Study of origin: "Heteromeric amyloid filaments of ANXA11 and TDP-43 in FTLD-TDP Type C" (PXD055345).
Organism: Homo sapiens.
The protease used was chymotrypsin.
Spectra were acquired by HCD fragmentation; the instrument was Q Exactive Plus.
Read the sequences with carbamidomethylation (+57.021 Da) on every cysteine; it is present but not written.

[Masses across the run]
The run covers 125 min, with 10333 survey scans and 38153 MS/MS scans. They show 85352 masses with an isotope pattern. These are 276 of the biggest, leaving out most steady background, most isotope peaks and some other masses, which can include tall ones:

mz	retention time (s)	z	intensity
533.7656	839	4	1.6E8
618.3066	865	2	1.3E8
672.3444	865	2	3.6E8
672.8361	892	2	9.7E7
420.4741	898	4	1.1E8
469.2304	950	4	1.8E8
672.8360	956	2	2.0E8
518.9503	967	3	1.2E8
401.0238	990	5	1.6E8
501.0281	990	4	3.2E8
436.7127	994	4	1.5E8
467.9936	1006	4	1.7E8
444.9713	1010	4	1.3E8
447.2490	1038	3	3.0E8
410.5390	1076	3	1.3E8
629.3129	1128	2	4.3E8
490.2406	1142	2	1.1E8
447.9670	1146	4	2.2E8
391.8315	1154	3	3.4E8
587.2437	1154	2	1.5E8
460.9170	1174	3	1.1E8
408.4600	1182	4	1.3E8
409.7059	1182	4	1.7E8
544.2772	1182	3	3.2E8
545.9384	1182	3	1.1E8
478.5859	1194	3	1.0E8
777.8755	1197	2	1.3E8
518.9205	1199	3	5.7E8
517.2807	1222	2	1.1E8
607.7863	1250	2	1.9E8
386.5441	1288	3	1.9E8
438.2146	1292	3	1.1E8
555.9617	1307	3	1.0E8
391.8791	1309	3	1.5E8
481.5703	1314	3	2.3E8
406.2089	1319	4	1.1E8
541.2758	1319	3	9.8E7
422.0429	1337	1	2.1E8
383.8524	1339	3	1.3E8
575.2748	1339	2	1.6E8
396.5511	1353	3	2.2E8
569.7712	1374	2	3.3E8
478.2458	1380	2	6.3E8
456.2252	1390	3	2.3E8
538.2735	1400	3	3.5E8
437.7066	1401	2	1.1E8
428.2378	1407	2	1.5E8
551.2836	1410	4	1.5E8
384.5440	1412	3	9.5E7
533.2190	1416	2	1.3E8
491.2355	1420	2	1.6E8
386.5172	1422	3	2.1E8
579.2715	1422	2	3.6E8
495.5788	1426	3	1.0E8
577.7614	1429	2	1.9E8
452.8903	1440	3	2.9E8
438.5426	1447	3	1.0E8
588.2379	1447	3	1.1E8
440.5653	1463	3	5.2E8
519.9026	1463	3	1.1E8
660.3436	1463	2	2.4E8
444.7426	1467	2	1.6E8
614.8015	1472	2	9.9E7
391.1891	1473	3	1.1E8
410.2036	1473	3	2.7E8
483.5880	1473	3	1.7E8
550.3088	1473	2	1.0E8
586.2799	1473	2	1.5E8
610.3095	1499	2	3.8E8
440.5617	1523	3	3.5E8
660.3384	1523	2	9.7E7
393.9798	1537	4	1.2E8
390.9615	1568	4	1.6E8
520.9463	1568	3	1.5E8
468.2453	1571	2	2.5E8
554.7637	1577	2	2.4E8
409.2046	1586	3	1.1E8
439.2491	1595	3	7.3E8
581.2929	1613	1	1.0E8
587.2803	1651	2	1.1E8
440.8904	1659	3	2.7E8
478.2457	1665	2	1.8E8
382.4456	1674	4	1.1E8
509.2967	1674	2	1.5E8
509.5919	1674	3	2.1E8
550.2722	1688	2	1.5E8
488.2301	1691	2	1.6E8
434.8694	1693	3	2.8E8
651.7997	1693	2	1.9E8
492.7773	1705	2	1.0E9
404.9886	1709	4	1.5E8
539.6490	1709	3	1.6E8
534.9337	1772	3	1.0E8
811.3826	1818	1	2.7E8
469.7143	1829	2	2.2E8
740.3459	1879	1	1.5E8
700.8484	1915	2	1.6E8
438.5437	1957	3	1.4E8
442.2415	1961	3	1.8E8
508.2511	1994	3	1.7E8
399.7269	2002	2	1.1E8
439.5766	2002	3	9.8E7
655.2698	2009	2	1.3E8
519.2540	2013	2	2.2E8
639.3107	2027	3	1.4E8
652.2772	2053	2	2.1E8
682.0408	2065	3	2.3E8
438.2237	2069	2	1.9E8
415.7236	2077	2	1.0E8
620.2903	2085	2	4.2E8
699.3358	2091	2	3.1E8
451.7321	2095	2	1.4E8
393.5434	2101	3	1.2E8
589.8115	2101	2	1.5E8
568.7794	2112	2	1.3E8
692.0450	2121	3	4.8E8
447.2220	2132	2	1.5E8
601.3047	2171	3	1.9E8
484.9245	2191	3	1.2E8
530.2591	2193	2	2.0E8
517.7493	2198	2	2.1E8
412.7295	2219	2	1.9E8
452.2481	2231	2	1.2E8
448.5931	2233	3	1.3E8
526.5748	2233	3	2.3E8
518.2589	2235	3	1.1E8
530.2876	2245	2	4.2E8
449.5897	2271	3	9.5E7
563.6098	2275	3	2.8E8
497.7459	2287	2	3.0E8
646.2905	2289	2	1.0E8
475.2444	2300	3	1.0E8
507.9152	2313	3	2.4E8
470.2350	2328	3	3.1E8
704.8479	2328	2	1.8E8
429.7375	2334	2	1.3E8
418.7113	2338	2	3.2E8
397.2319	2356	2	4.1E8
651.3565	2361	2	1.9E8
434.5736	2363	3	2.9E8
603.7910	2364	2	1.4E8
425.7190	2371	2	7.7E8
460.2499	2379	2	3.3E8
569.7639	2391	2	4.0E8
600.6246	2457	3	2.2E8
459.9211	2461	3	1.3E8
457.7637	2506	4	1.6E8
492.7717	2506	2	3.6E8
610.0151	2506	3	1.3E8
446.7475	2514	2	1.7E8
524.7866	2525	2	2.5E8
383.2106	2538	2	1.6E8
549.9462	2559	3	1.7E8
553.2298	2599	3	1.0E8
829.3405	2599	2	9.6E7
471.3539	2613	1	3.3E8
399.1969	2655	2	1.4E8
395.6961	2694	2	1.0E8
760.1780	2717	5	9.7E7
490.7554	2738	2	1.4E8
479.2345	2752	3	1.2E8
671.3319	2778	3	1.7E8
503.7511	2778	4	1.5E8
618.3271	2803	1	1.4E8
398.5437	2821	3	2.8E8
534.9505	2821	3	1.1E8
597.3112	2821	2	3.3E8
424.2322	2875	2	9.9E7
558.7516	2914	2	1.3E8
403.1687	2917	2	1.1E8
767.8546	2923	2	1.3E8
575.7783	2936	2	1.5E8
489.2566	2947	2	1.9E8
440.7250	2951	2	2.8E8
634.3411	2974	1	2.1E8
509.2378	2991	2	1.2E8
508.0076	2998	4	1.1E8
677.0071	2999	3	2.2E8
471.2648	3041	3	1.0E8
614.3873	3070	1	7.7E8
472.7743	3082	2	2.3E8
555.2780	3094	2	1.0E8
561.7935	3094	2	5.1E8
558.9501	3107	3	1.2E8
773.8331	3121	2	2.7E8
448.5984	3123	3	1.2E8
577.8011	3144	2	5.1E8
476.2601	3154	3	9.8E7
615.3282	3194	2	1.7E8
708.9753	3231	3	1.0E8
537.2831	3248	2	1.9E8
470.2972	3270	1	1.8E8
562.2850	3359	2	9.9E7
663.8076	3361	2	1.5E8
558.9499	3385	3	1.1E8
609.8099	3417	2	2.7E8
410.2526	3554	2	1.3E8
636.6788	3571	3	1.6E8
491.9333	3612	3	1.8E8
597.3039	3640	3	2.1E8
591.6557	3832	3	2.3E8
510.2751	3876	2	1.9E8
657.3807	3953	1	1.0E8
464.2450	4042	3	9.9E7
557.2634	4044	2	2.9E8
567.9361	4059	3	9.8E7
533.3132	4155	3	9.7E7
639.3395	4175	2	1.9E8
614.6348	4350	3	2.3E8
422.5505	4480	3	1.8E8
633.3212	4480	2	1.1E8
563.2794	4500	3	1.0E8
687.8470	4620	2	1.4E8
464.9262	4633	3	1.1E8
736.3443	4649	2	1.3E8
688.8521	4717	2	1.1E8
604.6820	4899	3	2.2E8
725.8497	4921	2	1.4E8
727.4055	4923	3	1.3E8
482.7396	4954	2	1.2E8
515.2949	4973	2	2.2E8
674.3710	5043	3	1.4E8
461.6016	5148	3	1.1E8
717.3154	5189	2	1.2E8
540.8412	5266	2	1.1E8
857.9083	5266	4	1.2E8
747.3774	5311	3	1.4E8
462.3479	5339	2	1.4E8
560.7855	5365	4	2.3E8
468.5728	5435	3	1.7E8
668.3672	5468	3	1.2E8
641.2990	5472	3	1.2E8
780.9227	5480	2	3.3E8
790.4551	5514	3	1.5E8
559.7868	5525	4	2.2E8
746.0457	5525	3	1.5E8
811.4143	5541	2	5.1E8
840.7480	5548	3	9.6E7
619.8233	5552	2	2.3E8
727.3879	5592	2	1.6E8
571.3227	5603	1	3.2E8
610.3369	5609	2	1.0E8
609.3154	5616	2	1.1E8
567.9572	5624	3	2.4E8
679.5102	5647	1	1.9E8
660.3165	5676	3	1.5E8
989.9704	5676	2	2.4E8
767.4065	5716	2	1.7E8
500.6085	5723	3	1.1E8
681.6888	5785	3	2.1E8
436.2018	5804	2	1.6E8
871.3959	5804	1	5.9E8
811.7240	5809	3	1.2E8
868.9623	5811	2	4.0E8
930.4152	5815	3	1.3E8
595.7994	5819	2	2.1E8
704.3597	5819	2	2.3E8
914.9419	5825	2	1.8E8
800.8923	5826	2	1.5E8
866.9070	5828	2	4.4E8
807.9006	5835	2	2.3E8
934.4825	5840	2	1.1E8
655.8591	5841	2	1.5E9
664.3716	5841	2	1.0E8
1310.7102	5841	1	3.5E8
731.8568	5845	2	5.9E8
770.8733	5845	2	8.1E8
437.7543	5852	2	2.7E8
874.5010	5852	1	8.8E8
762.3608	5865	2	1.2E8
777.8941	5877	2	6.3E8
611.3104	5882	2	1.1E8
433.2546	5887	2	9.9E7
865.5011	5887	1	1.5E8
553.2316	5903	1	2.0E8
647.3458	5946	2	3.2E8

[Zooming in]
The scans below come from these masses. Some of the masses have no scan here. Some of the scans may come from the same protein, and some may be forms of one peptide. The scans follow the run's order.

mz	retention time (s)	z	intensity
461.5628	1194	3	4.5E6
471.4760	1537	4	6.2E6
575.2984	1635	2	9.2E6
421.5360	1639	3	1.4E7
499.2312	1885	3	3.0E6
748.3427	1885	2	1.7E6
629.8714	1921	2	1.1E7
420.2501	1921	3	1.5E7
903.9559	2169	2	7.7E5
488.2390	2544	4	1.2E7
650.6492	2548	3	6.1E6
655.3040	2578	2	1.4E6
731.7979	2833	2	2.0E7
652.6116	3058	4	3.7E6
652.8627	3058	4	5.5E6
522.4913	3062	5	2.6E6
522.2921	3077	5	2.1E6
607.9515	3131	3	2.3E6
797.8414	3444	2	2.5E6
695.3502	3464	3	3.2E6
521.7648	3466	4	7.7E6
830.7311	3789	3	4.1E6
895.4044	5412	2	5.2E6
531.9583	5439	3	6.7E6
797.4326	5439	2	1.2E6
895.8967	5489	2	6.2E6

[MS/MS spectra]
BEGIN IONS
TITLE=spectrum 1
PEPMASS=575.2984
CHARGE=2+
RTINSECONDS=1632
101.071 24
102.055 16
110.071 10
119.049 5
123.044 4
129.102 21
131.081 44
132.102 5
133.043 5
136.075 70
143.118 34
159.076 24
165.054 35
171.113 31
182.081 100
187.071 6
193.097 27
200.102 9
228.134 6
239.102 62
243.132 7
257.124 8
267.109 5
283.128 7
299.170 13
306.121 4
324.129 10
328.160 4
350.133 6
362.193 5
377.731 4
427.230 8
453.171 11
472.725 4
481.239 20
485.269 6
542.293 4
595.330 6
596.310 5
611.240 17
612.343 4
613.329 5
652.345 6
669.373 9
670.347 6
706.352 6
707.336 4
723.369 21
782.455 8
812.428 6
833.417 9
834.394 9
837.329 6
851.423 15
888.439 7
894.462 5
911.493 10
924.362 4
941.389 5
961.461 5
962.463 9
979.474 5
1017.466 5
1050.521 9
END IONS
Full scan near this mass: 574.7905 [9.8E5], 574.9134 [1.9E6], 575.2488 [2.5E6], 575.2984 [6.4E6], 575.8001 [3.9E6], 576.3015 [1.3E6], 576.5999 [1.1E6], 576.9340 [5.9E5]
Peaks accounted for: 182.081 is y1 +Y, 239.102 is y2 +G, 723.369 is y6, 851.423 is y7 +Q, 979.474 is y8 +Q, 1050.521 is y9 +A, 171.113 is b2 +VA, 299.170 is b3 +Q, 427.230 is b4 +Q, 669.373 is b6 +KN, 782.455 is b7 +L, 911.493 is b8 +E, 350.133 is y3-H2O, 833.417 is y7-H2O, 834.394 is y7-NH3, 961.461 is y8-H2O, 962.463 is y8-NH3, 481.239 is y8-H2O^2+, 652.345 is b6-NH3, 894.462 is b8-NH3, 143.118 is a2, 159.076 is int EG-CO, 187.071 is int EG, 200.102 is int AQ, 228.134 is int NL, 243.132 is int LE, 257.124 is int QQ, 328.160 is int AQQ, 485.269 is int KNLE, 101.071 is immonium Q, 102.055 is immonium E, 136.075 is immonium Y
ID: VAQQKNLEGY, 99%
From: Septin-7 (SEPTIN7, Q16181)

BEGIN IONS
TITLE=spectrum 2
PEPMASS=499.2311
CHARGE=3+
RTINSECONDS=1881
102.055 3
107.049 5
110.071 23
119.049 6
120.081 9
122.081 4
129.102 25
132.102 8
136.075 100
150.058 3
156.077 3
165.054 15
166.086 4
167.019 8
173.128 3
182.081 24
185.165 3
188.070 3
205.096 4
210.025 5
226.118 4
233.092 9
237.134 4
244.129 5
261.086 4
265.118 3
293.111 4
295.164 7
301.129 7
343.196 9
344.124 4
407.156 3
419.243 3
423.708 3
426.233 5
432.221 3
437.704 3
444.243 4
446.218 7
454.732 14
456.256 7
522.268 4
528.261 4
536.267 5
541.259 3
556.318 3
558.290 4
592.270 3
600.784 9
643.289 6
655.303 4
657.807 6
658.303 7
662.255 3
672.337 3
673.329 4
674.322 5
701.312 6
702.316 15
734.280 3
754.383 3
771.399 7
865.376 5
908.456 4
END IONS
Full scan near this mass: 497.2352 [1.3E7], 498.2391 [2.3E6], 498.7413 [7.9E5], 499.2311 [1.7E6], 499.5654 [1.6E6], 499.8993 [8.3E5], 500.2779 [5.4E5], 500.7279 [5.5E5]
Peaks accounted for: 182.081 is y1 +Y, 244.129 is b2 +KD, 343.196 is b3 +V, 444.243 is b4 +T, 558.290 is b5 +N, 672.337 is b6 +N, 771.399 is b7 +V, 908.456 is b8 +H, 454.732 is b8^2+, 536.267 is b9^2+ +Y, 600.784 is b10^2+ +E, 657.807 is b11^2+ +N, 407.156 is y3-H2O, 226.118 is b2-H2O, 426.233 is b4-H2O, 541.259 is b5-NH3, 655.303 is b6-NH3, 446.218 is b8-NH3^2+, 592.270 is b10-NH3^2+, 237.134 is int VH, 265.118 is int YE-CO, 293.111 is int YE, 301.129 is int HY, 102.055 is immonium E, 110.071 is immonium H, 136.075 is immonium Y, 658.303 is b11^2+ M+1
ID: KDVTNNVHYENY, 99%
From: Septin-7 (SEPTIN7, Q16181)

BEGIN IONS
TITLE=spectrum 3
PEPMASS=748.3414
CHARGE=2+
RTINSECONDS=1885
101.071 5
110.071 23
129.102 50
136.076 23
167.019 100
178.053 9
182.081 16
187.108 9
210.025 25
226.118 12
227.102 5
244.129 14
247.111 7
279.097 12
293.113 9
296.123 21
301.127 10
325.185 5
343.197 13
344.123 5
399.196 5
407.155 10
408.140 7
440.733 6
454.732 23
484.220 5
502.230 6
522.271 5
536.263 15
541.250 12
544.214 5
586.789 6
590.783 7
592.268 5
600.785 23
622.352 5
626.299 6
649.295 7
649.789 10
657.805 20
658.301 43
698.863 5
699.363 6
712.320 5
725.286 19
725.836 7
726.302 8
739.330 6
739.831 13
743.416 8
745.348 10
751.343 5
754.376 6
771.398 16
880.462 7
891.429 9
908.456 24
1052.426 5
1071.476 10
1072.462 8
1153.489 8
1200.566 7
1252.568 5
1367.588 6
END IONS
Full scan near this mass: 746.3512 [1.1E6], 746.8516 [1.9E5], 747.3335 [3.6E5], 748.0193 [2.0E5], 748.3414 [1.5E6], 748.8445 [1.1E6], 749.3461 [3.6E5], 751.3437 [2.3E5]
The same neutral mass as scan 2, in a different charge state and at about the same time. The peaks in common include that scan's b3, b7, b8, b8^2+, b9^2+, b10^2+, b11^2+ and y1.
Peaks accounted for: 182.081 is y1 +Y, 296.123 is y2 +N, 725.286 is y5 +HYE, 1153.489 is y9, 1252.568 is y10 +V, 1367.588 is y11 +D, 244.129 is b2 +KD, 343.197 is b3 +V, 771.398 is b7, 908.456 is b8 +H, 454.732 is b8^2+, 536.263 is b9^2+ +Y, 1200.566 is b10 +E, 600.785 is b10^2+, 657.805 is b11^2+ +N, 279.097 is y2-NH3, 407.155 is y3-H2O, 408.140 is y3-NH3, 226.118 is b2-H2O, 227.102 is b2-NH3, 325.185 is b3-H2O, 754.376 is b7-NH3, 891.429 is b8-NH3, 592.268 is b10-NH3^2+, 649.295 is b11-NH3^2+, 880.462 is a8, 739.831 is parent-NH3^2+, 293.113 is int YE, 301.127 is int HY, 544.214 is int HYEN, 110.071 is immonium H, 136.076 is immonium Y
ID: KDVTNNVHYENY, 99%
From: Septin-7 (SEPTIN7, Q16181)

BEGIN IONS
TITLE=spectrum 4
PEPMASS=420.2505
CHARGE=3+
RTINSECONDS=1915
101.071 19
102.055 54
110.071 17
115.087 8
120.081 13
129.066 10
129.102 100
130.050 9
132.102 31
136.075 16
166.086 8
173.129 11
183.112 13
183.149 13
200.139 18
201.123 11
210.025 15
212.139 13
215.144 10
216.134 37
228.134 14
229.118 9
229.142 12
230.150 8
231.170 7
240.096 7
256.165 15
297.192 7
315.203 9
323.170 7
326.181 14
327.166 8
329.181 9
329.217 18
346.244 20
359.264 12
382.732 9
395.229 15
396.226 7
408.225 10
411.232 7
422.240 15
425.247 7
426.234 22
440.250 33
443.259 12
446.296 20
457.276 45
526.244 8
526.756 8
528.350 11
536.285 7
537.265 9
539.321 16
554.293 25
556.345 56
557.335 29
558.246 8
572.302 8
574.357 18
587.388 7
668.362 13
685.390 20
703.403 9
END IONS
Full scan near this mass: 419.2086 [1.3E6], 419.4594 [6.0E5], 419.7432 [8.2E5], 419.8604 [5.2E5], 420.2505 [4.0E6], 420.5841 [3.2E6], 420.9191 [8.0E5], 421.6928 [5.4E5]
Peaks accounted for: 132.102 is y1 +L, 231.170 is y2 +V, 359.264 is y3 +K, 446.296 is y4 +S, 574.357 is y5 +Q, 703.403 is y6 +E, 230.150 is b2 +KT, 329.217 is b3 +V, 457.276 is b4 +Q, 229.142 is b4^2+, 556.345 is b5 +V, 685.390 is b6 +E, 212.139 is b2-H2O, 440.250 is b4-NH3, 539.321 is b5-NH3, 668.362 is b6-NH3, 528.350 is a5, 297.192 is int SKV-H2O, 315.203 is int SKV, 329.181 is int TVQ, 443.259 is int QSKV, 101.071 is immonium Q, 102.055 is immonium E
ID: KTVQVEQSKVL, 99%
From: Septin-7 (SEPTIN7, Q16181)

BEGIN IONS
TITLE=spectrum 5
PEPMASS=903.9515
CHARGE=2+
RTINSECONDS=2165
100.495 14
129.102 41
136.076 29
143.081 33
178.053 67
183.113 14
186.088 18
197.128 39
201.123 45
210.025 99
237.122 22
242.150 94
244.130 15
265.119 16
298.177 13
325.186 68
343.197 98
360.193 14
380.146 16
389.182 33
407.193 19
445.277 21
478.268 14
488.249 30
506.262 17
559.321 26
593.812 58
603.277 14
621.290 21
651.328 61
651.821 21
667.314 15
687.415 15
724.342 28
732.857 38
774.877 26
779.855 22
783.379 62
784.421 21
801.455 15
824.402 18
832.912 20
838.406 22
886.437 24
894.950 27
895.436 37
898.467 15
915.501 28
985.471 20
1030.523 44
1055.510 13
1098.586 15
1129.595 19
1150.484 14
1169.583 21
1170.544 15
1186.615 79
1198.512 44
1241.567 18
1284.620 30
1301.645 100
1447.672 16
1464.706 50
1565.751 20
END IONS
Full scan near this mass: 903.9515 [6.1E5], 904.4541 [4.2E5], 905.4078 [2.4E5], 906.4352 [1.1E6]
Peaks accounted for: 445.277 is y4, 559.321 is y5 +N, 687.415 is y6 +K, 801.455 is y7 +N, 915.501 is y8 +N, 1030.523 is y9 +D, 1129.595 is y10 +V, 1186.615 is y11 +G, 593.812 is y11^2+, 1301.645 is y12 +N[Deamidated], 651.328 is y12^2+, 1464.706 is y13 +Y, 732.857 is y13^2+, 1565.751 is y14 +T, 783.379 is y14^2+, 832.912 is y15^2+ +V, 143.081 is b2 +AA, 242.150 is b3 +V, 343.197 is b4 +T, 506.262 is b5 +Y, 621.290 is b6 +N[Deamidated], 838.406 is b16^2+, 898.467 is y8-NH3, 1169.583 is y11-NH3, 1284.620 is y12-NH3, 1447.672 is y13-NH3, 724.342 is y13-NH3^2+, 824.402 is y15-NH3^2+, 325.186 is b4-H2O, 488.249 is b5-H2O, 603.277 is b6-H2O, 478.268 is a5, 894.950 is parent-H2O^2+, 895.436 is parent-NH3^2+, 183.113 is int VT-H2O, 186.088 is int GQ, 201.123 is int VT, 237.122 is int TY-CO, 265.119 is int TY, 380.146 is int TYN[Deamidated], 136.076 is immonium Y
ID: AAVTYN[Deamidated]GVDNNKNKGQL, 99%
From: Septin-7 (SEPTIN7, Q16181)

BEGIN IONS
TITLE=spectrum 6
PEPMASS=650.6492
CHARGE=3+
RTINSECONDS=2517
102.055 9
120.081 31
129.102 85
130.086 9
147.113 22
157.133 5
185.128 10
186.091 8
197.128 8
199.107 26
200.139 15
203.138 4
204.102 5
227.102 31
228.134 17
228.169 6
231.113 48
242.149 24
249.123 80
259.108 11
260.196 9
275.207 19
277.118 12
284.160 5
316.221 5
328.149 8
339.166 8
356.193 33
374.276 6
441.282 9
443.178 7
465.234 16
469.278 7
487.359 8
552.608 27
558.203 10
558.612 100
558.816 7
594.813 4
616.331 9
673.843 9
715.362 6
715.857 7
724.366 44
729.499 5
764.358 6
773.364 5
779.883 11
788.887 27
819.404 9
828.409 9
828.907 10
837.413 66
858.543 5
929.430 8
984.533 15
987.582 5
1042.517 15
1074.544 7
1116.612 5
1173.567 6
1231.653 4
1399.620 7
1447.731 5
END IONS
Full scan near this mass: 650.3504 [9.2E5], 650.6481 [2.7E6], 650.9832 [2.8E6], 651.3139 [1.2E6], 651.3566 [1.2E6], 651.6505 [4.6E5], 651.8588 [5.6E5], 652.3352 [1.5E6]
Peaks accounted for: 147.113 is y1 +K, 275.207 is y2 +K, 374.276 is y3 +V, 487.359 is y4 +L, 729.499 is y6 +NK, 858.543 is y7 +E, 987.582 is y8 +E, 558.816 is y9^2+ +E, 1231.653 is y10 +D, 616.331 is y10^2+, 673.843 is y11^2+ +D, 1447.731 is y12 +T, 724.366 is y12^2+, 788.887 is y13^2+ +E, 837.413 is y14^2+ +P, 558.612 is y14^3+, 277.118 is b2 +EF, 129.102 is y1-H2O, 130.086 is y1-NH3, 715.362 is y12-H2O^2+, 715.857 is y12-NH3^2+, 779.883 is y13-H2O^2+, 828.409 is y14-H2O^2+, 828.907 is y14-NH3^2+, 259.108 is b2-H2O, 102.055 is a1, 249.123 is a2, 199.107 is int PE-CO, 227.102 is int PE, 228.169 is int VK, 328.149 is int PET, 443.178 is int PETD, 558.203 is int PETDD, 120.081 is immonium F
ID: EFPETDDEEENKLVKK, 99%
From: Septin-7 (SEPTIN7, Q16181)

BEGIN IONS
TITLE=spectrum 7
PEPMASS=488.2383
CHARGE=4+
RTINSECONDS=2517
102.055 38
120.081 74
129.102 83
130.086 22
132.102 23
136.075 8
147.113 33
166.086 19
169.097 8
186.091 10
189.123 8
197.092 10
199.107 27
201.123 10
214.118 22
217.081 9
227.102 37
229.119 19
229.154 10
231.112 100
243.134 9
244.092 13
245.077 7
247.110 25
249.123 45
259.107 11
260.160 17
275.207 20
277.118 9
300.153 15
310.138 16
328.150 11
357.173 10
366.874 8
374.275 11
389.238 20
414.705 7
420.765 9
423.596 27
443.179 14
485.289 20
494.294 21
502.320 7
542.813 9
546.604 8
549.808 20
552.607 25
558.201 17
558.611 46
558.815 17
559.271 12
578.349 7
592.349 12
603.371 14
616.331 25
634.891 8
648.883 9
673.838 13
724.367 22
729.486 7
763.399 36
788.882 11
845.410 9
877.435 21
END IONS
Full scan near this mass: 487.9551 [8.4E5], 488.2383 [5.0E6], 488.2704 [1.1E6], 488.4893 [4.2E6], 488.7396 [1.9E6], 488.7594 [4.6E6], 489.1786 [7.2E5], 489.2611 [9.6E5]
Same neutral mass as scan 6, at another charge and at about the same time. Shared peaks include that scan's y2, y3, y9^2+, y10^2+, y11^2+, y12^2+, y13^2+ and y14^3+.
Peaks accounted for: 147.113 is y1 +K, 275.207 is y2 +K, 374.275 is y3 +V, 494.294 is y8^2+, 558.815 is y9^2+ +E, 616.331 is y10^2+ +D, 673.838 is y11^2+ +D, 724.367 is y12^2+ +T, 788.882 is y13^2+ +E, 558.611 is y14^3+ +P, 277.118 is b2 +EF, 129.102 is y1-H2O, 130.086 is y1-NH3, 420.765 is y7-H2O^2+, 485.289 is y8-H2O^2+, 549.808 is y9-H2O^2+, 259.107 is b2-H2O, 102.055 is a1, 249.123 is a2, 310.138 is int PET-H2O, 328.150 is int PET, 443.179 is int PETD, 558.201 is int PETDD, 120.081 is immonium F
ID: EFPETDDEEENKLVKK, 99%
From: Septin-7 (SEPTIN7, Q16181)

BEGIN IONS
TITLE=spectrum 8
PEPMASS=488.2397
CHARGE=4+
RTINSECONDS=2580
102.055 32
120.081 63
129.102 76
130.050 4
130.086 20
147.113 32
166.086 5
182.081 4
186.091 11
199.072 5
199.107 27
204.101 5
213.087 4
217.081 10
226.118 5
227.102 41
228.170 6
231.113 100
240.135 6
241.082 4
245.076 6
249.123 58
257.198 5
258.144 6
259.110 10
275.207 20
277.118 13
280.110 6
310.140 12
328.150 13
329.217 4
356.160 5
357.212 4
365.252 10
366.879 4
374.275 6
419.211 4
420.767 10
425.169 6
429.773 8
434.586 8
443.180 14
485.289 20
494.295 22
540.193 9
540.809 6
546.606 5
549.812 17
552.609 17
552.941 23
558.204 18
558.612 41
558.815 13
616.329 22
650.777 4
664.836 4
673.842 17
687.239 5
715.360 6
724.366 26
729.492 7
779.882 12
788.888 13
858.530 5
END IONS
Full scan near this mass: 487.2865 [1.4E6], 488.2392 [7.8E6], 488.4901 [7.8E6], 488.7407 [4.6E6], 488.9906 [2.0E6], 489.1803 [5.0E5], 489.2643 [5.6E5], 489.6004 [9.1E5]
The same neutral mass as scan 6, in a different charge state. Shared peaks include scan 6's y3, y6, y9^2+, y10^2+, y11^2+, y12^2+, y13^2+ and y14^3+.
Peaks accounted for: 147.113 is y1 +K, 275.207 is y2 +K, 374.275 is y3 +V, 729.492 is y6 +NKL, 365.252 is y6^2+, 429.773 is y7^2+ +E, 494.295 is y8^2+ +E, 558.815 is y9^2+ +E, 616.329 is y10^2+ +D, 673.842 is y11^2+ +D, 724.366 is y12^2+ +T, 788.888 is y13^2+ +E, 558.612 is y14^3+ +P, 419.211 is y14^4+, 277.118 is b2 +EF, 129.102 is y1-H2O, 130.086 is y1-NH3, 257.198 is y2-H2O, 420.767 is y7-H2O^2+, 485.289 is y8-H2O^2+, 549.812 is y9-H2O^2+, 664.836 is y11-H2O^2+, 715.360 is y12-H2O^2+, 779.882 is y13-H2O^2+, 259.110 is b2-H2O, 356.160 is b3-H2O, 102.055 is a1, 249.123 is a2, 199.072 is int TD-H2O, 199.107 is int PE-CO, 217.081 is int TD, 227.102 is int PE, 228.170 is int VK, 245.076 is int DE, 310.140 is int PET-H2O, 328.150 is int PET, 558.204 is int PETDD, 120.081 is immonium F
ID: EFPETDDEEENKLVKK, 99%
From: Septin-7 (SEPTIN7, Q16181)

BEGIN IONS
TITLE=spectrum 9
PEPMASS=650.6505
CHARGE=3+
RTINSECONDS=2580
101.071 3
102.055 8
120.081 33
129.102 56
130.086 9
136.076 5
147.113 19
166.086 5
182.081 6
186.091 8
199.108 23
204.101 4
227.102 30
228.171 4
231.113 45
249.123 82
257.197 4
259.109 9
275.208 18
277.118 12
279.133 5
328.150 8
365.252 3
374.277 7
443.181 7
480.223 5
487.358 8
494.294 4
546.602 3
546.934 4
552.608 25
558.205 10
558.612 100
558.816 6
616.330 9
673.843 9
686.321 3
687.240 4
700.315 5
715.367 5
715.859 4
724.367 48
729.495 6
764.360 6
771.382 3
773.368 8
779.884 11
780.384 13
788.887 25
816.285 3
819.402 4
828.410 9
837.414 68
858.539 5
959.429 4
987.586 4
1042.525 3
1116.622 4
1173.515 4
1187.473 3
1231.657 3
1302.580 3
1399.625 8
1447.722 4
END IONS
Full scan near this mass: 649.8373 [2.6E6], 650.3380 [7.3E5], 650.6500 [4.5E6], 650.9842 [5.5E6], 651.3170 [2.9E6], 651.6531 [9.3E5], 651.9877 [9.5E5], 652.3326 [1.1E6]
Same neutral mass as scan 8, in a different charge state and at about the same time. Recurring here: scan 8's y6^2+, y8^2+, y9^2+, y10^2+, y11^2+, y12^2+, y13^2+ and y14^3+.
Peaks accounted for: 147.113 is y1 +K, 275.208 is y2 +K, 374.277 is y3 +V, 487.358 is y4 +L, 729.495 is y6 +NK, 365.252 is y6^2+, 858.539 is y7 +E, 987.586 is y8 +E, 494.294 is y8^2+, 1116.622 is y9 +E, 558.816 is y9^2+, 1231.657 is y10 +D, 616.330 is y10^2+, 673.843 is y11^2+ +D, 1447.722 is y12 +T, 724.367 is y12^2+, 788.887 is y13^2+ +E, 837.414 is y14^2+ +P, 558.612 is y14^3+, 277.118 is b2 +EF, 129.102 is y1-H2O, 130.086 is y1-NH3, 257.197 is y2-H2O, 715.367 is y12-H2O^2+, 715.859 is y12-NH3^2+, 779.884 is y13-H2O^2+, 828.410 is y14-H2O^2+, 259.109 is b2-H2O, 102.055 is a1, 249.123 is a2, 199.108 is int PE-CO, 227.102 is int PE, 228.171 is int VK, 328.150 is int PET, 558.205 is int PETDD, 120.081 is immonium F, 780.384 is y13-H2O^2+ M+1
ID: EFPETDDEEENKLVKK, 99%
From: Septin-7 (SEPTIN7, Q16181)

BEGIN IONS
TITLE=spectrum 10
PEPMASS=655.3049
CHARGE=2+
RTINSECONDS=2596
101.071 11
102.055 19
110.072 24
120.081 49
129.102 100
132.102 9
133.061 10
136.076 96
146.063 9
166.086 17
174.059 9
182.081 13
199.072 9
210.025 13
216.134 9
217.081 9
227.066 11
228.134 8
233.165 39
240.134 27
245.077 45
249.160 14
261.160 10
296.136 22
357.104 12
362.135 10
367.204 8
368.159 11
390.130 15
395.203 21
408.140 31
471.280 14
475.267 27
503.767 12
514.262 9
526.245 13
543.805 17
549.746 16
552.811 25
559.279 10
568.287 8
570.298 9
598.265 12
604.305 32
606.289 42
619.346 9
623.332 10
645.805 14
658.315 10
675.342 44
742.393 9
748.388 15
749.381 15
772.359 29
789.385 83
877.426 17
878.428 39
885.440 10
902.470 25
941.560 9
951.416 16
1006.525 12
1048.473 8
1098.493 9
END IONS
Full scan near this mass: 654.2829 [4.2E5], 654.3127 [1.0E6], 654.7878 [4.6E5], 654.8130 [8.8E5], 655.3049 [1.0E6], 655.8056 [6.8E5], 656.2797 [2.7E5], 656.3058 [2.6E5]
Peaks accounted for: 133.061 is y1 +N, 475.267 is y4 +SRV, 604.305 is y5 +E, 675.342 is y6 +A, 789.385 is y7 +N, 902.470 is y8 +L, 245.077 is b2 +ED, 408.140 is b3 +Y, 658.315 is y6-NH3, 772.359 is y7-NH3, 885.440 is y8-NH3, 227.066 is b2-H2O, 390.130 is b3-H2O, 102.055 is a1, 217.081 is a2, 136.076 is immonium Y
ID: EDYLNAESRVN, 99%
From: Septin-7 (SEPTIN7, Q16181)

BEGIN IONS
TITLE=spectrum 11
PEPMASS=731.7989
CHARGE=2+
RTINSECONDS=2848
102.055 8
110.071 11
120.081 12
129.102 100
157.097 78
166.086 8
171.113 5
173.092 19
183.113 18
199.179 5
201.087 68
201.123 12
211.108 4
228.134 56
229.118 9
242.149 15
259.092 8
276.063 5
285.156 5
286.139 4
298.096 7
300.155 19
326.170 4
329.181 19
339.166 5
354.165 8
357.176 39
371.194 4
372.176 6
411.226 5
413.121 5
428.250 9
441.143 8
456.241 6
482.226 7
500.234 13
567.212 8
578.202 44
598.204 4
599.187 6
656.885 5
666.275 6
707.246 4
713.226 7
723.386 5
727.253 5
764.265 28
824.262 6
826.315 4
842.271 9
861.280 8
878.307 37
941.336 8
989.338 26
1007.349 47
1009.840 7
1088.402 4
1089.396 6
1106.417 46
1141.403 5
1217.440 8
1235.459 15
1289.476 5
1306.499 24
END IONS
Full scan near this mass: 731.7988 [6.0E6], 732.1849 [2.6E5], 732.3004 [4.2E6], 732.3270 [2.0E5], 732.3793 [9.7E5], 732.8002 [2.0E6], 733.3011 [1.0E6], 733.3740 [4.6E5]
Peaks accounted for: 166.086 is y1 +F, 441.143 is y3 +CD, 578.202 is y4 +H, 707.246 is y5 +E, 764.265 is y6 +G, 878.307 is y7 +N, 1007.349 is y8 +E, 1106.417 is y9 +V, 1235.459 is y10 +E, 1306.499 is y11 +A, 157.097 is b2 +GV, 228.134 is b3 +A, 357.176 is b4 +E, 456.241 is b5 +V, 861.280 is y7-NH3, 989.338 is y8-H2O, 1088.402 is y9-H2O, 1089.396 is y9-NH3, 1217.440 is y10-H2O, 1289.476 is y11-NH3, 339.166 is b4-H2O, 129.102 is a2, 329.181 is a4, 428.250 is a5, 171.113 is int VA, 173.092 is int AE-CO, 201.087 is int AE, 201.123 is int EV-CO, 211.108 is int EV-H2O, 229.118 is int EV, 276.063 is int CD, 298.096 is int HC, 300.155 is int VAE, 413.121 is int HCD, 102.055 is immonium E, 110.071 is immonium H, 120.081 is immonium F
ID: GVAEVENGEHCDF, 99%
From: Septin-7 (SEPTIN7, Q16181)

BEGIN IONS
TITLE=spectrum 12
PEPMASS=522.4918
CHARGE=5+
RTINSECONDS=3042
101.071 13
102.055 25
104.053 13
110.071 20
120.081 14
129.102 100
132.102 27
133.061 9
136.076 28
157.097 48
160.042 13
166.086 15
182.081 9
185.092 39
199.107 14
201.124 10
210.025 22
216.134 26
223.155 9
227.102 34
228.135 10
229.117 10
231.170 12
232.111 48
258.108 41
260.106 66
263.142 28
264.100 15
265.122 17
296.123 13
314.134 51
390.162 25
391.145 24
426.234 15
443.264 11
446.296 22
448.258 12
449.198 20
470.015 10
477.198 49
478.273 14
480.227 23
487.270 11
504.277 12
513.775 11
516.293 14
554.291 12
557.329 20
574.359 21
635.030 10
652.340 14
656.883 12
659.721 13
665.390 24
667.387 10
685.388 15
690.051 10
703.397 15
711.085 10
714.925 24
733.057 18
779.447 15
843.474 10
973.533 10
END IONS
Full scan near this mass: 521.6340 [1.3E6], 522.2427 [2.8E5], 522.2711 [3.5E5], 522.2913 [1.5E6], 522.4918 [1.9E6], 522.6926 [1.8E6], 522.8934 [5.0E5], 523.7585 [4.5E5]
Peaks accounted for: 132.102 is y1 +L, 231.170 is y2 +V, 446.296 is y4 +SK, 574.359 is y5 +Q, 703.397 is y6 +E, 659.721 is y17^3+, 711.085 is y19^3+ +PG, 185.092 is b2 +SP, 314.134 is b3 +E, 477.198 is b4 +Y, 557.329 is y5-NH3, 685.388 is y6-H2O, 296.123 is b3-H2O, 157.097 is a2, 390.162 is int PEY, 443.264 is int QSKV, 101.071 is immonium Q, 102.055 is immonium E, 110.071 is immonium H, 136.076 is immonium Y
ID: SPEYPGPSHRIKKTVQVEQSKVL via the M+1 peak, 90%
From: Septin-7 (SEPTIN7, Q16181)

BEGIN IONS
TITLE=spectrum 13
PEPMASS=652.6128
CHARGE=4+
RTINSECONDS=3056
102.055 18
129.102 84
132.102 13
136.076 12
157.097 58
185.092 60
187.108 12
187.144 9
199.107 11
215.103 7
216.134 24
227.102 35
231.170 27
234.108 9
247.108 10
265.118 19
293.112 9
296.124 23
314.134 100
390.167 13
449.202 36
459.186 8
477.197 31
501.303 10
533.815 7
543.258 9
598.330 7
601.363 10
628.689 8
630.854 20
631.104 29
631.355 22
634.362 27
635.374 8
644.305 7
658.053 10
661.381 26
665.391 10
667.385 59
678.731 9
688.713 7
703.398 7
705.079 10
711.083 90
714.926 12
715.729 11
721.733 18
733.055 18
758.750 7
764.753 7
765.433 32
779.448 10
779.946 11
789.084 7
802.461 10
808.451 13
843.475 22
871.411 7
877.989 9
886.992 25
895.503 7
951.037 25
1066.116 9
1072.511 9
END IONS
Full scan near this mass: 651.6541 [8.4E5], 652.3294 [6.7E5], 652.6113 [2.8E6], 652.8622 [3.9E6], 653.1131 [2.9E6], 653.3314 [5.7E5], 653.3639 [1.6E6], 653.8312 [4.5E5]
Relative to scan 4, the neutral mass is about 1348.69 Da heavier. The peaks in common include that scan's y1, y2 and y6.
Peaks accounted for: 132.102 is y1 +L, 231.170 is y2 +V, 703.398 is y6, 802.461 is y7 +V, 678.731 is y18^3+, 1066.116 is y19^2+ +P, 711.083 is y19^3+, 765.433 is y20^3+ +Y, 808.451 is y21^3+ +E, 630.854 is y22^4+ +P, 185.092 is b2 +SP, 314.134 is b3 +E, 477.197 is b4 +Y, 296.124 is b3-H2O, 459.186 is b4-H2O, 157.097 is a2, 449.202 is a4, 390.167 is int PEY, 102.055 is immonium E, 136.076 is immonium Y, 631.104 is y22^4+ M+1, 631.355 is y22^4+ M+2
ID: SPEYPGPSHRIKKTVQVEQSKVL, 90%
From: Septin-7 (SEPTIN7, Q16181)

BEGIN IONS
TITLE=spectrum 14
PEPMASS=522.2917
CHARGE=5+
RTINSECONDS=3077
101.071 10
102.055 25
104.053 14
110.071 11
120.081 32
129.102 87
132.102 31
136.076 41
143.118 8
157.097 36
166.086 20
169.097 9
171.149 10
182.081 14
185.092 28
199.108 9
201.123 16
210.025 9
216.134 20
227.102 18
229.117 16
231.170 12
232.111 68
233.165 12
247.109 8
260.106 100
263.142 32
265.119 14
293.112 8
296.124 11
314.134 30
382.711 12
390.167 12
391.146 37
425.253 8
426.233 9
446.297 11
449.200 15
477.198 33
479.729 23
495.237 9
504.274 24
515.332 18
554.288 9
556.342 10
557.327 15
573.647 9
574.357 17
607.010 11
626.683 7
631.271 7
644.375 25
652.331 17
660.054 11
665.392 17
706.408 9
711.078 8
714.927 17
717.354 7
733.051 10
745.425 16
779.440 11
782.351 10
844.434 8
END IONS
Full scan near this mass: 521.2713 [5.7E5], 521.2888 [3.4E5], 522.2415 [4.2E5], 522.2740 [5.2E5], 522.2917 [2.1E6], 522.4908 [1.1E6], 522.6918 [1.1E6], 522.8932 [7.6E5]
Same neutral mass as scan 13, in a different charge state and at about the same time. Shared peaks include that scan's b2, b3, b4, y1, y2 and y19^3+.
Peaks accounted for: 132.102 is y1 +L, 231.170 is y2 +V, 446.297 is y4 +SK, 574.357 is y5 +Q, 711.078 is y19^3+, 185.092 is b2 +SP, 314.134 is b3 +E, 477.198 is b4 +Y, 631.271 is b6 +PG, 556.342 is y5-H2O, 557.327 is y5-NH3, 296.124 is b3-H2O, 157.097 is a2, 449.200 is a4, 390.167 is int PEY, 101.071 is immonium Q, 102.055 is immonium E, 110.071 is immonium H, 136.076 is immonium Y
ID: SPEYPGPSHRIKKTVQVEQSKVL, 90%
From: Septin-7 (SEPTIN7, Q16181)

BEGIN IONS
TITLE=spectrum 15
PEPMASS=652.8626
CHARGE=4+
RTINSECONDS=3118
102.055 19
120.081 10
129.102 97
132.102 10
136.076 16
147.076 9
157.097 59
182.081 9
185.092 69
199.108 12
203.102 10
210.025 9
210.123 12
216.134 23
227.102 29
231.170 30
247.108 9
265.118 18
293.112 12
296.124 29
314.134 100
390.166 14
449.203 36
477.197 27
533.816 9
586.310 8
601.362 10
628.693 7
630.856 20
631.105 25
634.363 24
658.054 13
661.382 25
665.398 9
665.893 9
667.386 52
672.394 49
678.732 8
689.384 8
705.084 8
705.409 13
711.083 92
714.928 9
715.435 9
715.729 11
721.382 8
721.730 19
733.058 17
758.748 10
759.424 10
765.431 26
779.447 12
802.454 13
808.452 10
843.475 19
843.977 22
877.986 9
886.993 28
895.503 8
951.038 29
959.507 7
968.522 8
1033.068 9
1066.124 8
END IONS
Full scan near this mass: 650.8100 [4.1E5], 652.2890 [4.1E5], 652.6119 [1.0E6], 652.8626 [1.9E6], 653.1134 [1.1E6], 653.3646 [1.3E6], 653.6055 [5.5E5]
Peaks accounted for: 132.102 is y1 +L, 231.170 is y2 +V, 678.732 is y18^3+, 1066.124 is y19^2+ +P, 711.083 is y19^3+, 765.431 is y20^3+ +Y, 808.452 is y21^3+ +E, 630.856 is y22^4+ +P, 185.092 is b2 +SP, 314.134 is b3 +E, 477.197 is b4 +Y, 721.382 is b19^3+, 296.124 is b3-H2O, 157.097 is a2, 449.203 is a4, 390.166 is int PEY, 102.055 is immonium E, 136.076 is immonium Y, 631.105 is y22^4+ M+1
ID: SPEYPGPSHRIKKTVQVEQSKVL via the M+1 peak, 90%
From: Septin-7 (SEPTIN7, Q16181)

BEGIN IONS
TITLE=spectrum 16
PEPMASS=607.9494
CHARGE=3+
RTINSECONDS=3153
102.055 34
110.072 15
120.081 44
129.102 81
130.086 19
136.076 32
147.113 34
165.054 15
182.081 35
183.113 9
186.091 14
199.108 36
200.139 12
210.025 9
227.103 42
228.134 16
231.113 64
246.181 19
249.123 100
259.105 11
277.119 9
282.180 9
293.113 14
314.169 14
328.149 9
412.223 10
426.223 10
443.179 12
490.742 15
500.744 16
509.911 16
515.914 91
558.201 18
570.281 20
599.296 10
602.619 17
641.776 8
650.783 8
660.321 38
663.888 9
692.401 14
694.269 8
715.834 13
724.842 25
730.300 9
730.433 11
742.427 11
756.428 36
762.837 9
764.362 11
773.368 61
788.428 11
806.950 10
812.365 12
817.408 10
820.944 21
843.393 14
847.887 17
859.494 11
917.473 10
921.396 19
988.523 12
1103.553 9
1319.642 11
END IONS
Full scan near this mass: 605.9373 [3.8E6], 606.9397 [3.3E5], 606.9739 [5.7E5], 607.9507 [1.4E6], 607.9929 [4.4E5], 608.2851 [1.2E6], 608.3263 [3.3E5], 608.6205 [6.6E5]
Against scan 7, this peptide measures about 128.10 Da lighter. Shared peaks include scan 7's b2 and y1. Shifted by that mass, divided by the ion's charge: that scan's y3 to 246.181 (y2 here), y12^2+ to 660.321 (y11^2+ here), y13^2+ to 724.842 (y12^2+ here), y14^3+ to 515.914 (y13^3+ here).
Peaks accounted for: 147.113 is y1 +K, 246.181 is y2 +V, 730.433 is y6, 859.494 is y7 +E, 988.523 is y8 +E, 1103.553 is y9 +D, 1319.642 is y11 +TD, 660.321 is y11^2+, 724.842 is y12^2+ +E, 773.368 is y13^2+ +P, 515.914 is y13^3+, 277.119 is b2 +EF, 129.102 is y1-H2O, 130.086 is y1-NH3, 715.834 is y12-H2O^2+, 764.362 is y13-H2O^2+, 259.105 is b2-H2O, 102.055 is a1, 249.123 is a2, 328.149 is int PET, 443.179 is int PETD, 558.201 is int PETDD, 120.081 is immonium F
ID: EFPETDDEEENKLVK, 99%
From: Septin-7 (SEPTIN7, Q16181)

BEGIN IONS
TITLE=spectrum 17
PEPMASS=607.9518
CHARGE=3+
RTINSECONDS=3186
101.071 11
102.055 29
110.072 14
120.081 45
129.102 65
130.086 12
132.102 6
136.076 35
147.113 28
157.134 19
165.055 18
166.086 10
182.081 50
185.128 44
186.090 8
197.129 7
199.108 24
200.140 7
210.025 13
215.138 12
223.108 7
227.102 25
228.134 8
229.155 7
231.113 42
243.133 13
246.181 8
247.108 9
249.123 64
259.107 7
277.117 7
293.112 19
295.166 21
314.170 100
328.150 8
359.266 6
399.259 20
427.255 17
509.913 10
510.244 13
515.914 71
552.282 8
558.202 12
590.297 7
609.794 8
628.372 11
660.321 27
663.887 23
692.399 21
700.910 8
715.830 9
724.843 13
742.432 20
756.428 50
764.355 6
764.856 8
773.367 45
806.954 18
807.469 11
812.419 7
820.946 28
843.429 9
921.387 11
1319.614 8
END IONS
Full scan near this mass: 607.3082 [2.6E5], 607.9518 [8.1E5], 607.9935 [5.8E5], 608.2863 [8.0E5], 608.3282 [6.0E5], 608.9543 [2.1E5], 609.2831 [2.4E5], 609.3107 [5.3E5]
The same precursor as scan 16. The peaks in common include scan 16's b2, y1, y2, y11, y11^2+, y12^2+, y13^2+ and y13^3+.
Peaks accounted for: 147.113 is y1 +K, 246.181 is y2 +V, 359.266 is y3 +L, 552.282 is y9^2+, 609.794 is y10^2+ +D, 1319.614 is y11 +T, 660.321 is y11^2+, 724.843 is y12^2+ +E, 773.367 is y13^2+ +P, 515.914 is y13^3+, 277.117 is b2 +EF, 129.102 is y1-H2O, 130.086 is y1-NH3, 229.155 is y2-NH3, 715.830 is y12-H2O^2+, 764.355 is y13-H2O^2+, 764.856 is y13-NH3^2+, 259.107 is b2-H2O, 102.055 is a1, 249.123 is a2, 328.150 is int PET, 558.202 is int PETDD, 120.081 is immonium F
ID: EFPETDDEEENKLVK, 99%
From: Septin-7 (SEPTIN7, Q16181)

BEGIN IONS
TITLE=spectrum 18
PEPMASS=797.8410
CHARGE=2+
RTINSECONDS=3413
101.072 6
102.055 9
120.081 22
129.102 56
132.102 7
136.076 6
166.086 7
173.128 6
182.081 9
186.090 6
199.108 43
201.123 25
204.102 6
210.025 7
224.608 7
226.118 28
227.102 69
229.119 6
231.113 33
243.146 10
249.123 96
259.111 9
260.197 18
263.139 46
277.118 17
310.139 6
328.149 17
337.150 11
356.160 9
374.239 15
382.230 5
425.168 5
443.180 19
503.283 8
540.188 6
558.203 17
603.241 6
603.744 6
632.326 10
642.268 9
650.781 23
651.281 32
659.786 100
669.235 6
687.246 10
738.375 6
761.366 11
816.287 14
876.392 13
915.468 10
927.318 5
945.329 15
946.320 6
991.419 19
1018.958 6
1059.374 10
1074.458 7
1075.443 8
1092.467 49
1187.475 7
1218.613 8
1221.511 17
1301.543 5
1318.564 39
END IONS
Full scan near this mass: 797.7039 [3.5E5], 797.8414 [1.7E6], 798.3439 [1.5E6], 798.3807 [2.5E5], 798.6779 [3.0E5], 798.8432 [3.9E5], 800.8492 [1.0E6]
Relative to scan 16, the neutral mass is about 227.16 Da lighter. Recurring here: that scan's b2. Shifted by that mass: that scan's y6 to 503.283 (y4 here), y7 to 632.326 (y5 here), y8 to 761.366 (y6 here), y9 to 876.392 (y7 here), y11 to 1092.467 (y9 here).
Peaks accounted for: 132.102 is y1 +L, 260.197 is y2 +K, 374.239 is y3 +N, 503.283 is y4 +E, 632.326 is y5 +E, 761.366 is y6 +E, 876.392 is y7 +D, 991.419 is y8 +D, 1092.467 is y9 +T, 1221.511 is y10 +E, 1318.564 is y11 +P, 659.786 is y11^2+, 277.118 is b2 +EF, 1074.458 is y9-H2O, 1075.443 is y9-NH3, 1301.543 is y11-NH3, 650.781 is y11-H2O^2+, 356.160 is b3-H2O, 102.055 is a1, 249.123 is a2, 199.108 is int PE-CO, 227.102 is int PE, 243.146 is int NK, 310.139 is int PET-H2O, 328.149 is int PET, 443.180 is int PETD, 558.203 is int PETDD, 687.246 is int PETDDE, 120.081 is immonium F, 651.281 is y11-H2O^2+ M+1
ID: EFPETDDEEENKL, 99%
From: Septin-7 (SEPTIN7, Q16181)

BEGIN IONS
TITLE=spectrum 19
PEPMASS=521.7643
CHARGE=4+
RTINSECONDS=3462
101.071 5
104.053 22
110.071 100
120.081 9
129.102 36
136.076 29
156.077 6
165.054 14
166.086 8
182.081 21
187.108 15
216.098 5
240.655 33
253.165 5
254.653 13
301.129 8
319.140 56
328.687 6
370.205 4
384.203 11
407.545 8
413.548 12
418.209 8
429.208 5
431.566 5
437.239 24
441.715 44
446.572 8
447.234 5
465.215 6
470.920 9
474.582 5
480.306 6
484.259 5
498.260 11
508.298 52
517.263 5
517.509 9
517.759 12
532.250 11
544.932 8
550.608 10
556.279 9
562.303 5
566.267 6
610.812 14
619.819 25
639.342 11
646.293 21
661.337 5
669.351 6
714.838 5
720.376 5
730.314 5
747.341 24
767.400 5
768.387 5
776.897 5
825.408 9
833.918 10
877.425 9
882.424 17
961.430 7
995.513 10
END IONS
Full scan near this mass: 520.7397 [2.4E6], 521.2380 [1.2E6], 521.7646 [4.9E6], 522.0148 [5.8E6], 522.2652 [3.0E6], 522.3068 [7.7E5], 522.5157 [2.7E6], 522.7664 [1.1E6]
Peaks accounted for: 182.081 is y1 +Y, 319.140 is y2 +H, 418.209 is y3 +V, 532.250 is y4 +N, 646.293 is y5 +N, 747.341 is y6 +T, 961.430 is y8 +DV, 429.208 is y14^4+, 508.298 is b4, 254.653 is b4^2+, 639.342 is b5 +M, 767.400 is b6 +Q, 384.203 is b6^2+, 882.424 is b7 +D, 441.715 is b7^2+, 995.513 is b8 +L, 498.260 is b8^2+, 562.303 is b9^2+ +K, 619.819 is b10^2+ +D, 413.548 is b10^3+, 669.351 is b11^2+ +V, 446.572 is b11^3+, 776.897 is b13^2+ +TN, 833.918 is b14^2+ +N, 556.279 is b14^3+, 301.129 is y2-H2O, 730.314 is y6-NH3, 714.838 is y12-NH3^2+, 253.165 is b2-NH3, 610.812 is b10-H2O^2+, 768.387 is b13-NH3^2+, 825.408 is b14-NH3^2+, 480.306 is a4, 517.263 is parent-H2O^4+, 517.509 is parent-NH3^4+, 216.098 is int TN, 101.071 is immonium Q, 104.053 is immonium M, 110.071 is immonium H, 136.076 is immonium Y, 517.759 is parent-NH3^4+ M+1
ID: IRTHMQDLKDVTNNVHY, 99%
From: Septin-7 (SEPTIN7, Q16181)

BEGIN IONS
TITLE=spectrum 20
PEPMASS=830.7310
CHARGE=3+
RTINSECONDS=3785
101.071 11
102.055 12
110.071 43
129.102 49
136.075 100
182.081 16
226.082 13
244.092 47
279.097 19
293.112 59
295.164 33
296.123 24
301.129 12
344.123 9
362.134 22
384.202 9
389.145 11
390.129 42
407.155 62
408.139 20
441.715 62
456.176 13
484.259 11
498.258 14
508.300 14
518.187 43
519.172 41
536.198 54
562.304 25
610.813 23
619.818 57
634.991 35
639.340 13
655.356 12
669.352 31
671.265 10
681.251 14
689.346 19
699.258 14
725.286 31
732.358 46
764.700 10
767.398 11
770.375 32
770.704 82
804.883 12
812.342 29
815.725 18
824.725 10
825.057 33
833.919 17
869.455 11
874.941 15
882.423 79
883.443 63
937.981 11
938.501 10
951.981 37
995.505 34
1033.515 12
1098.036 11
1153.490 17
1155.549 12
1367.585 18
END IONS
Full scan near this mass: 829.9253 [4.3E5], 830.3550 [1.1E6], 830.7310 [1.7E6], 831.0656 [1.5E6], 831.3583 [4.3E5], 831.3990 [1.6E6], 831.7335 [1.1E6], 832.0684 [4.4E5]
Relative to scan 19, this peptide measures about 406.14 Da heavier. Recurring here: scan 19's b7^2+, b8, b8^2+, b9^2+, b10^2+, b11^2+, b14^2+ and y1. Moved by the same mass: scan 19's y2 to 725.286 (y5 here), y6 to 1153.490 (y9 here), y8 to 1367.585 (y11 here).
Peaks accounted for: 182.081 is y1 +Y, 296.123 is y2 +N, 725.286 is y5 +HYE, 1153.490 is y9, 1367.585 is y11 +DV, 804.883 is y13^2+ +LK, 508.300 is b4, 639.340 is b5 +M, 767.398 is b6 +Q, 384.202 is b6^2+, 882.423 is b7 +D, 441.715 is b7^2+, 995.505 is b8 +L, 498.258 is b8^2+, 562.304 is b9^2+ +K, 619.818 is b10^2+ +D, 669.352 is b11^2+ +V, 833.919 is b14^2+ +TNN, 951.981 is b16^2+ +VH, 1033.515 is b17^2+ +Y, 1098.036 is b18^2+ +E, 279.097 is y2-NH3, 407.155 is y3-H2O, 408.139 is y3-NH3, 610.813 is b10-H2O^2+, 874.941 is b15-NH3^2+, 824.725 is parent-H2O^3+, 825.057 is parent-NH3^3+, 244.092 is int QD, 293.112 is int YE, 301.129 is int HY, 101.071 is immonium Q, 102.055 is immonium E, 110.071 is immonium H, 136.075 is immonium Y
ID: IRTHMQDLKDVTNNVHYENY, 99%
From: Septin-7 (SEPTIN7, Q16181)

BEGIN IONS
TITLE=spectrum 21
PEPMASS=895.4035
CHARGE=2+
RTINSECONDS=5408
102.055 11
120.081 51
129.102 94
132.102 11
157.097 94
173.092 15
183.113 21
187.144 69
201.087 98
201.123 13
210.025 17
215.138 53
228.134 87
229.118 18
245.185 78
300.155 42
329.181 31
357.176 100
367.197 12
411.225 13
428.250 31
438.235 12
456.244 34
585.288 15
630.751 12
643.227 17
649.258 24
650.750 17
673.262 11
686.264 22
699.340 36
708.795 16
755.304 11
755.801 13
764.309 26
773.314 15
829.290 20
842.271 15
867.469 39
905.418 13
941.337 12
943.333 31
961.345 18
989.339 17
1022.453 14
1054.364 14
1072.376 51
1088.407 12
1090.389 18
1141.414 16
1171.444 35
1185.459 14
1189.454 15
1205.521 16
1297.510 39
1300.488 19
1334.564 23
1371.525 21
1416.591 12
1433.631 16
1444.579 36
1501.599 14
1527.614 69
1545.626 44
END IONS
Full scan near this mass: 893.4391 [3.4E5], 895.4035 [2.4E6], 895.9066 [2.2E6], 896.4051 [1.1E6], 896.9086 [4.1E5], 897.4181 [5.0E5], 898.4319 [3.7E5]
Against scan 11, the neutral mass is about 327.21 Da heavier. Recurring here: scan 11's b2, b3, b4 and b5. Shifted by that mass: scan 11's y4 to 905.418 (y7 here), y7 to 1205.521 (y10 here), y8 to 1334.564 (y11 here), y9 to 1433.631 (y12 here).
Peaks accounted for: 132.102 is y1 +L, 245.185 is y2 +I, 905.418 is y7, 1205.521 is y10 +NGE, 1334.564 is y11 +E, 1433.631 is y12 +V, 157.097 is b2 +GV, 228.134 is b3 +A, 357.176 is b4 +E, 456.244 is b5 +V, 585.288 is b6 +E, 1022.453 is b10, 1297.510 is b12 +CD, 649.258 is b12^2+, 1444.579 is b13 +F, 1545.626 is b14 +T, 773.314 is b14^2+, 438.235 is b5-H2O, 1527.614 is b14-H2O, 764.309 is b14-H2O^2+, 129.102 is a2, 329.181 is a4, 428.250 is a5, 1416.591 is a13, 173.092 is int AE-CO, 187.144 is int TI-CO, 201.087 is int AE, 201.123 is int EV-CO, 215.138 is int TI, 229.118 is int EV, 300.155 is int VAE, 102.055 is immonium E, 120.081 is immonium F
ID: GVAEVENGEHCDFTIL, 99%
From: Septin-7 (SEPTIN7, Q16181)

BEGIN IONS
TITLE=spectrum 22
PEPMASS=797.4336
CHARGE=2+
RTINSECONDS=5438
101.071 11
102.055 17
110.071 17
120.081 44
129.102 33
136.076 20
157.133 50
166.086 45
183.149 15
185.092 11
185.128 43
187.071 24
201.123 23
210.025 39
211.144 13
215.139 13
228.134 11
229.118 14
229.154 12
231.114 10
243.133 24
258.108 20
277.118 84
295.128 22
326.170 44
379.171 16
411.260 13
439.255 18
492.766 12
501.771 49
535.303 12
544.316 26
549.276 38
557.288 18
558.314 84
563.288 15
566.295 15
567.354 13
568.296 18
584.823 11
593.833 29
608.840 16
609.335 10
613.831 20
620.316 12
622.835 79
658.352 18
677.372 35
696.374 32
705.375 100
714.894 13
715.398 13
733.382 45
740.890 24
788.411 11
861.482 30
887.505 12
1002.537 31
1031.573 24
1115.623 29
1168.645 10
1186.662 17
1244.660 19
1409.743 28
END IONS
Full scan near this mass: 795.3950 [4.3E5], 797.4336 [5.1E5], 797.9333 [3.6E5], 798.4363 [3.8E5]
Peaks accounted for: 166.086 is y1 +F, 295.128 is y2 +E, 733.382 is y6, 1031.573 is y9 +GLK, 1168.645 is y10 +H, 584.823 is y10^2+, 1409.743 is y13 +PSG, 705.375 is y13^2+, 740.890 is y14^2+ +A, 185.128 is b2 +IA, 563.288 is b6, 620.316 is b7 +G, 861.482 is b9 +LK, 1186.662 is b12 +PLD, 593.833 is b12^2+, 714.894 is b14^2+ +IE, 277.118 is y2-H2O, 696.374 is y13-H2O^2+, 715.398 is b8-H2O, 157.133 is a2, 183.149 is int PL-CO, 185.092 is int PS, 201.123 is int LD-CO, 211.144 is int PL, 215.139 is int IE-CO, 229.118 is int LD, 243.133 is int IE, 326.170 is int PLD, 379.171 is int PSGH, 439.255 is int PLDI, 549.276 is int PSGHGL, 568.296 is int PLDIE, 102.055 is immonium E, 110.071 is immonium H, 120.081 is immonium F
ID: IAPSGHGLKPLDIEF, 99%
From: Septin-7 (SEPTIN7, Q16181)

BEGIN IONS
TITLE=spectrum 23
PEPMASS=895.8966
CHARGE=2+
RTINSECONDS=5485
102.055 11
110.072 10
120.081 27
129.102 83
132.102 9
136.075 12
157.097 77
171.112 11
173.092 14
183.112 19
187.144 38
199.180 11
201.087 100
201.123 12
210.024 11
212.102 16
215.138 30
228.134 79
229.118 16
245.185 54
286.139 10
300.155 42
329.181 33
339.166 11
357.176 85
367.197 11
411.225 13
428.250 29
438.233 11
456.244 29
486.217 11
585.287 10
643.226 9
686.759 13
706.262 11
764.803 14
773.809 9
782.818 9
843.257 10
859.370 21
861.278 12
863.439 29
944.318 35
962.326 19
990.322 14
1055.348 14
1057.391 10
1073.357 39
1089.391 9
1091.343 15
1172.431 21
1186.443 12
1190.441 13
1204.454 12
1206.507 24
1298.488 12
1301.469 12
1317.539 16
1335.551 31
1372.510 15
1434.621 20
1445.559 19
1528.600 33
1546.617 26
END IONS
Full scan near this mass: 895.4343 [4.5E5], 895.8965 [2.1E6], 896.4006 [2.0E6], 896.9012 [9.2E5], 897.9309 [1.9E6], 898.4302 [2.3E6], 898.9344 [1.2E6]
Compared with scan 21, the neutral mass is about 0.99 Da heavier. The peaks in common include scan 21's b2, b3, b4, b5, b6, y1 and y2. Shifted by that mass, divided by the ion's charge: scan 21's b12 to 1298.488, b13 to 1445.559, b14 to 1546.617, b14^2+ to 773.809, y10 to 1206.507.
Peaks accounted for: 132.102 is y1 +L, 245.185 is y2 +I, 1206.507 is y10, 1335.551 is y11 +E, 1434.621 is y12 +V, 157.097 is b2 +GV, 228.134 is b3 +A, 357.176 is b4 +E, 456.244 is b5 +V, 585.287 is b6 +E, 1298.488 is b12, 1445.559 is b13 +F, 1546.617 is b14 +T, 773.809 is b14^2+, 1317.539 is y11-H2O, 339.166 is b4-H2O, 438.233 is b5-H2O, 1528.600 is b14-H2O, 764.803 is b14-H2O^2+, 129.102 is a2, 329.181 is a4, 428.250 is a5, 171.112 is int VA, 173.092 is int AE-CO, 187.144 is int TI-CO, 201.087 is int AE, 201.123 is int EV-CO, 215.138 is int TI, 229.118 is int EV, 300.155 is int VAE, 102.055 is immonium E, 110.072 is immonium H, 120.081 is immonium F
ID: GVAEVEN[Deamidated]GEHCDFTIL, 90%
From: Septin-7 (SEPTIN7, Q16181)

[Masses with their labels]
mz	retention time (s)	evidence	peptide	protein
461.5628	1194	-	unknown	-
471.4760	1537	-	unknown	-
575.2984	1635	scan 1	VAQQKNLEGY	SEPTIN7
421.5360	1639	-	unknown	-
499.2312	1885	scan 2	KDVTNNVHYENY	SEPTIN7
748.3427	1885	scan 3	KDVTNNVHYENY	SEPTIN7
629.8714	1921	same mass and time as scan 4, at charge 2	KTVQVEQSKVL	SEPTIN7
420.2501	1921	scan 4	KTVQVEQSKVL	SEPTIN7
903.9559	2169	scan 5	AAVTYN[Deamidated]GVDNNKNKGQL	SEPTIN7
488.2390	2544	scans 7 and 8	EFPETDDEEENKLVKK	SEPTIN7
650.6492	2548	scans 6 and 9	EFPETDDEEENKLVKK	SEPTIN7
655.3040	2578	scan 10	EDYLNAESRVN	SEPTIN7
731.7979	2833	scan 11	GVAEVENGEHCDF	SEPTIN7
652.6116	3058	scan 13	SPEYPGPSHRIKKTVQVEQSKVL	SEPTIN7
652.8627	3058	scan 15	SPEYPGPSHRIKKTVQVEQSKVL via the M+1 peak	SEPTIN7
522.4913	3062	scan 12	SPEYPGPSHRIKKTVQVEQSKVL via the M+1 peak	SEPTIN7
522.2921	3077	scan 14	SPEYPGPSHRIKKTVQVEQSKVL	SEPTIN7
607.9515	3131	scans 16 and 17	EFPETDDEEENKLVK	SEPTIN7
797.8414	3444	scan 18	EFPETDDEEENKL	SEPTIN7
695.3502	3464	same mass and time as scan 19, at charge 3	IRTHMQDLKDVTNNVHY	SEPTIN7
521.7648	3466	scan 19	IRTHMQDLKDVTNNVHY	SEPTIN7
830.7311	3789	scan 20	IRTHMQDLKDVTNNVHYENY	SEPTIN7
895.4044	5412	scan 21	GVAEVENGEHCDFTIL	SEPTIN7
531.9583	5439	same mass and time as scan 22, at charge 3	IAPSGHGLKPLDIEF	SEPTIN7
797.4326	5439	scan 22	IAPSGHGLKPLDIEF	SEPTIN7
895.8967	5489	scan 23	GVAEVEN[Deamidated]GEHCDFTIL	SEPTIN7

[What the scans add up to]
- Scans 1, 2, 3, 4, 5, 6, 7, 8, 9, 10, 11, 12, 13, 14, 15, 16, 17, 18, 19, 20, 21, 22 and 23: 14 peptides of Septin-7 (SEPTIN7, Q16181). These scans cover residues 21-30, 77-99, 139-149, 165-179, 224-239, 270-285, 290-309 and 315-331 of its 437 residues.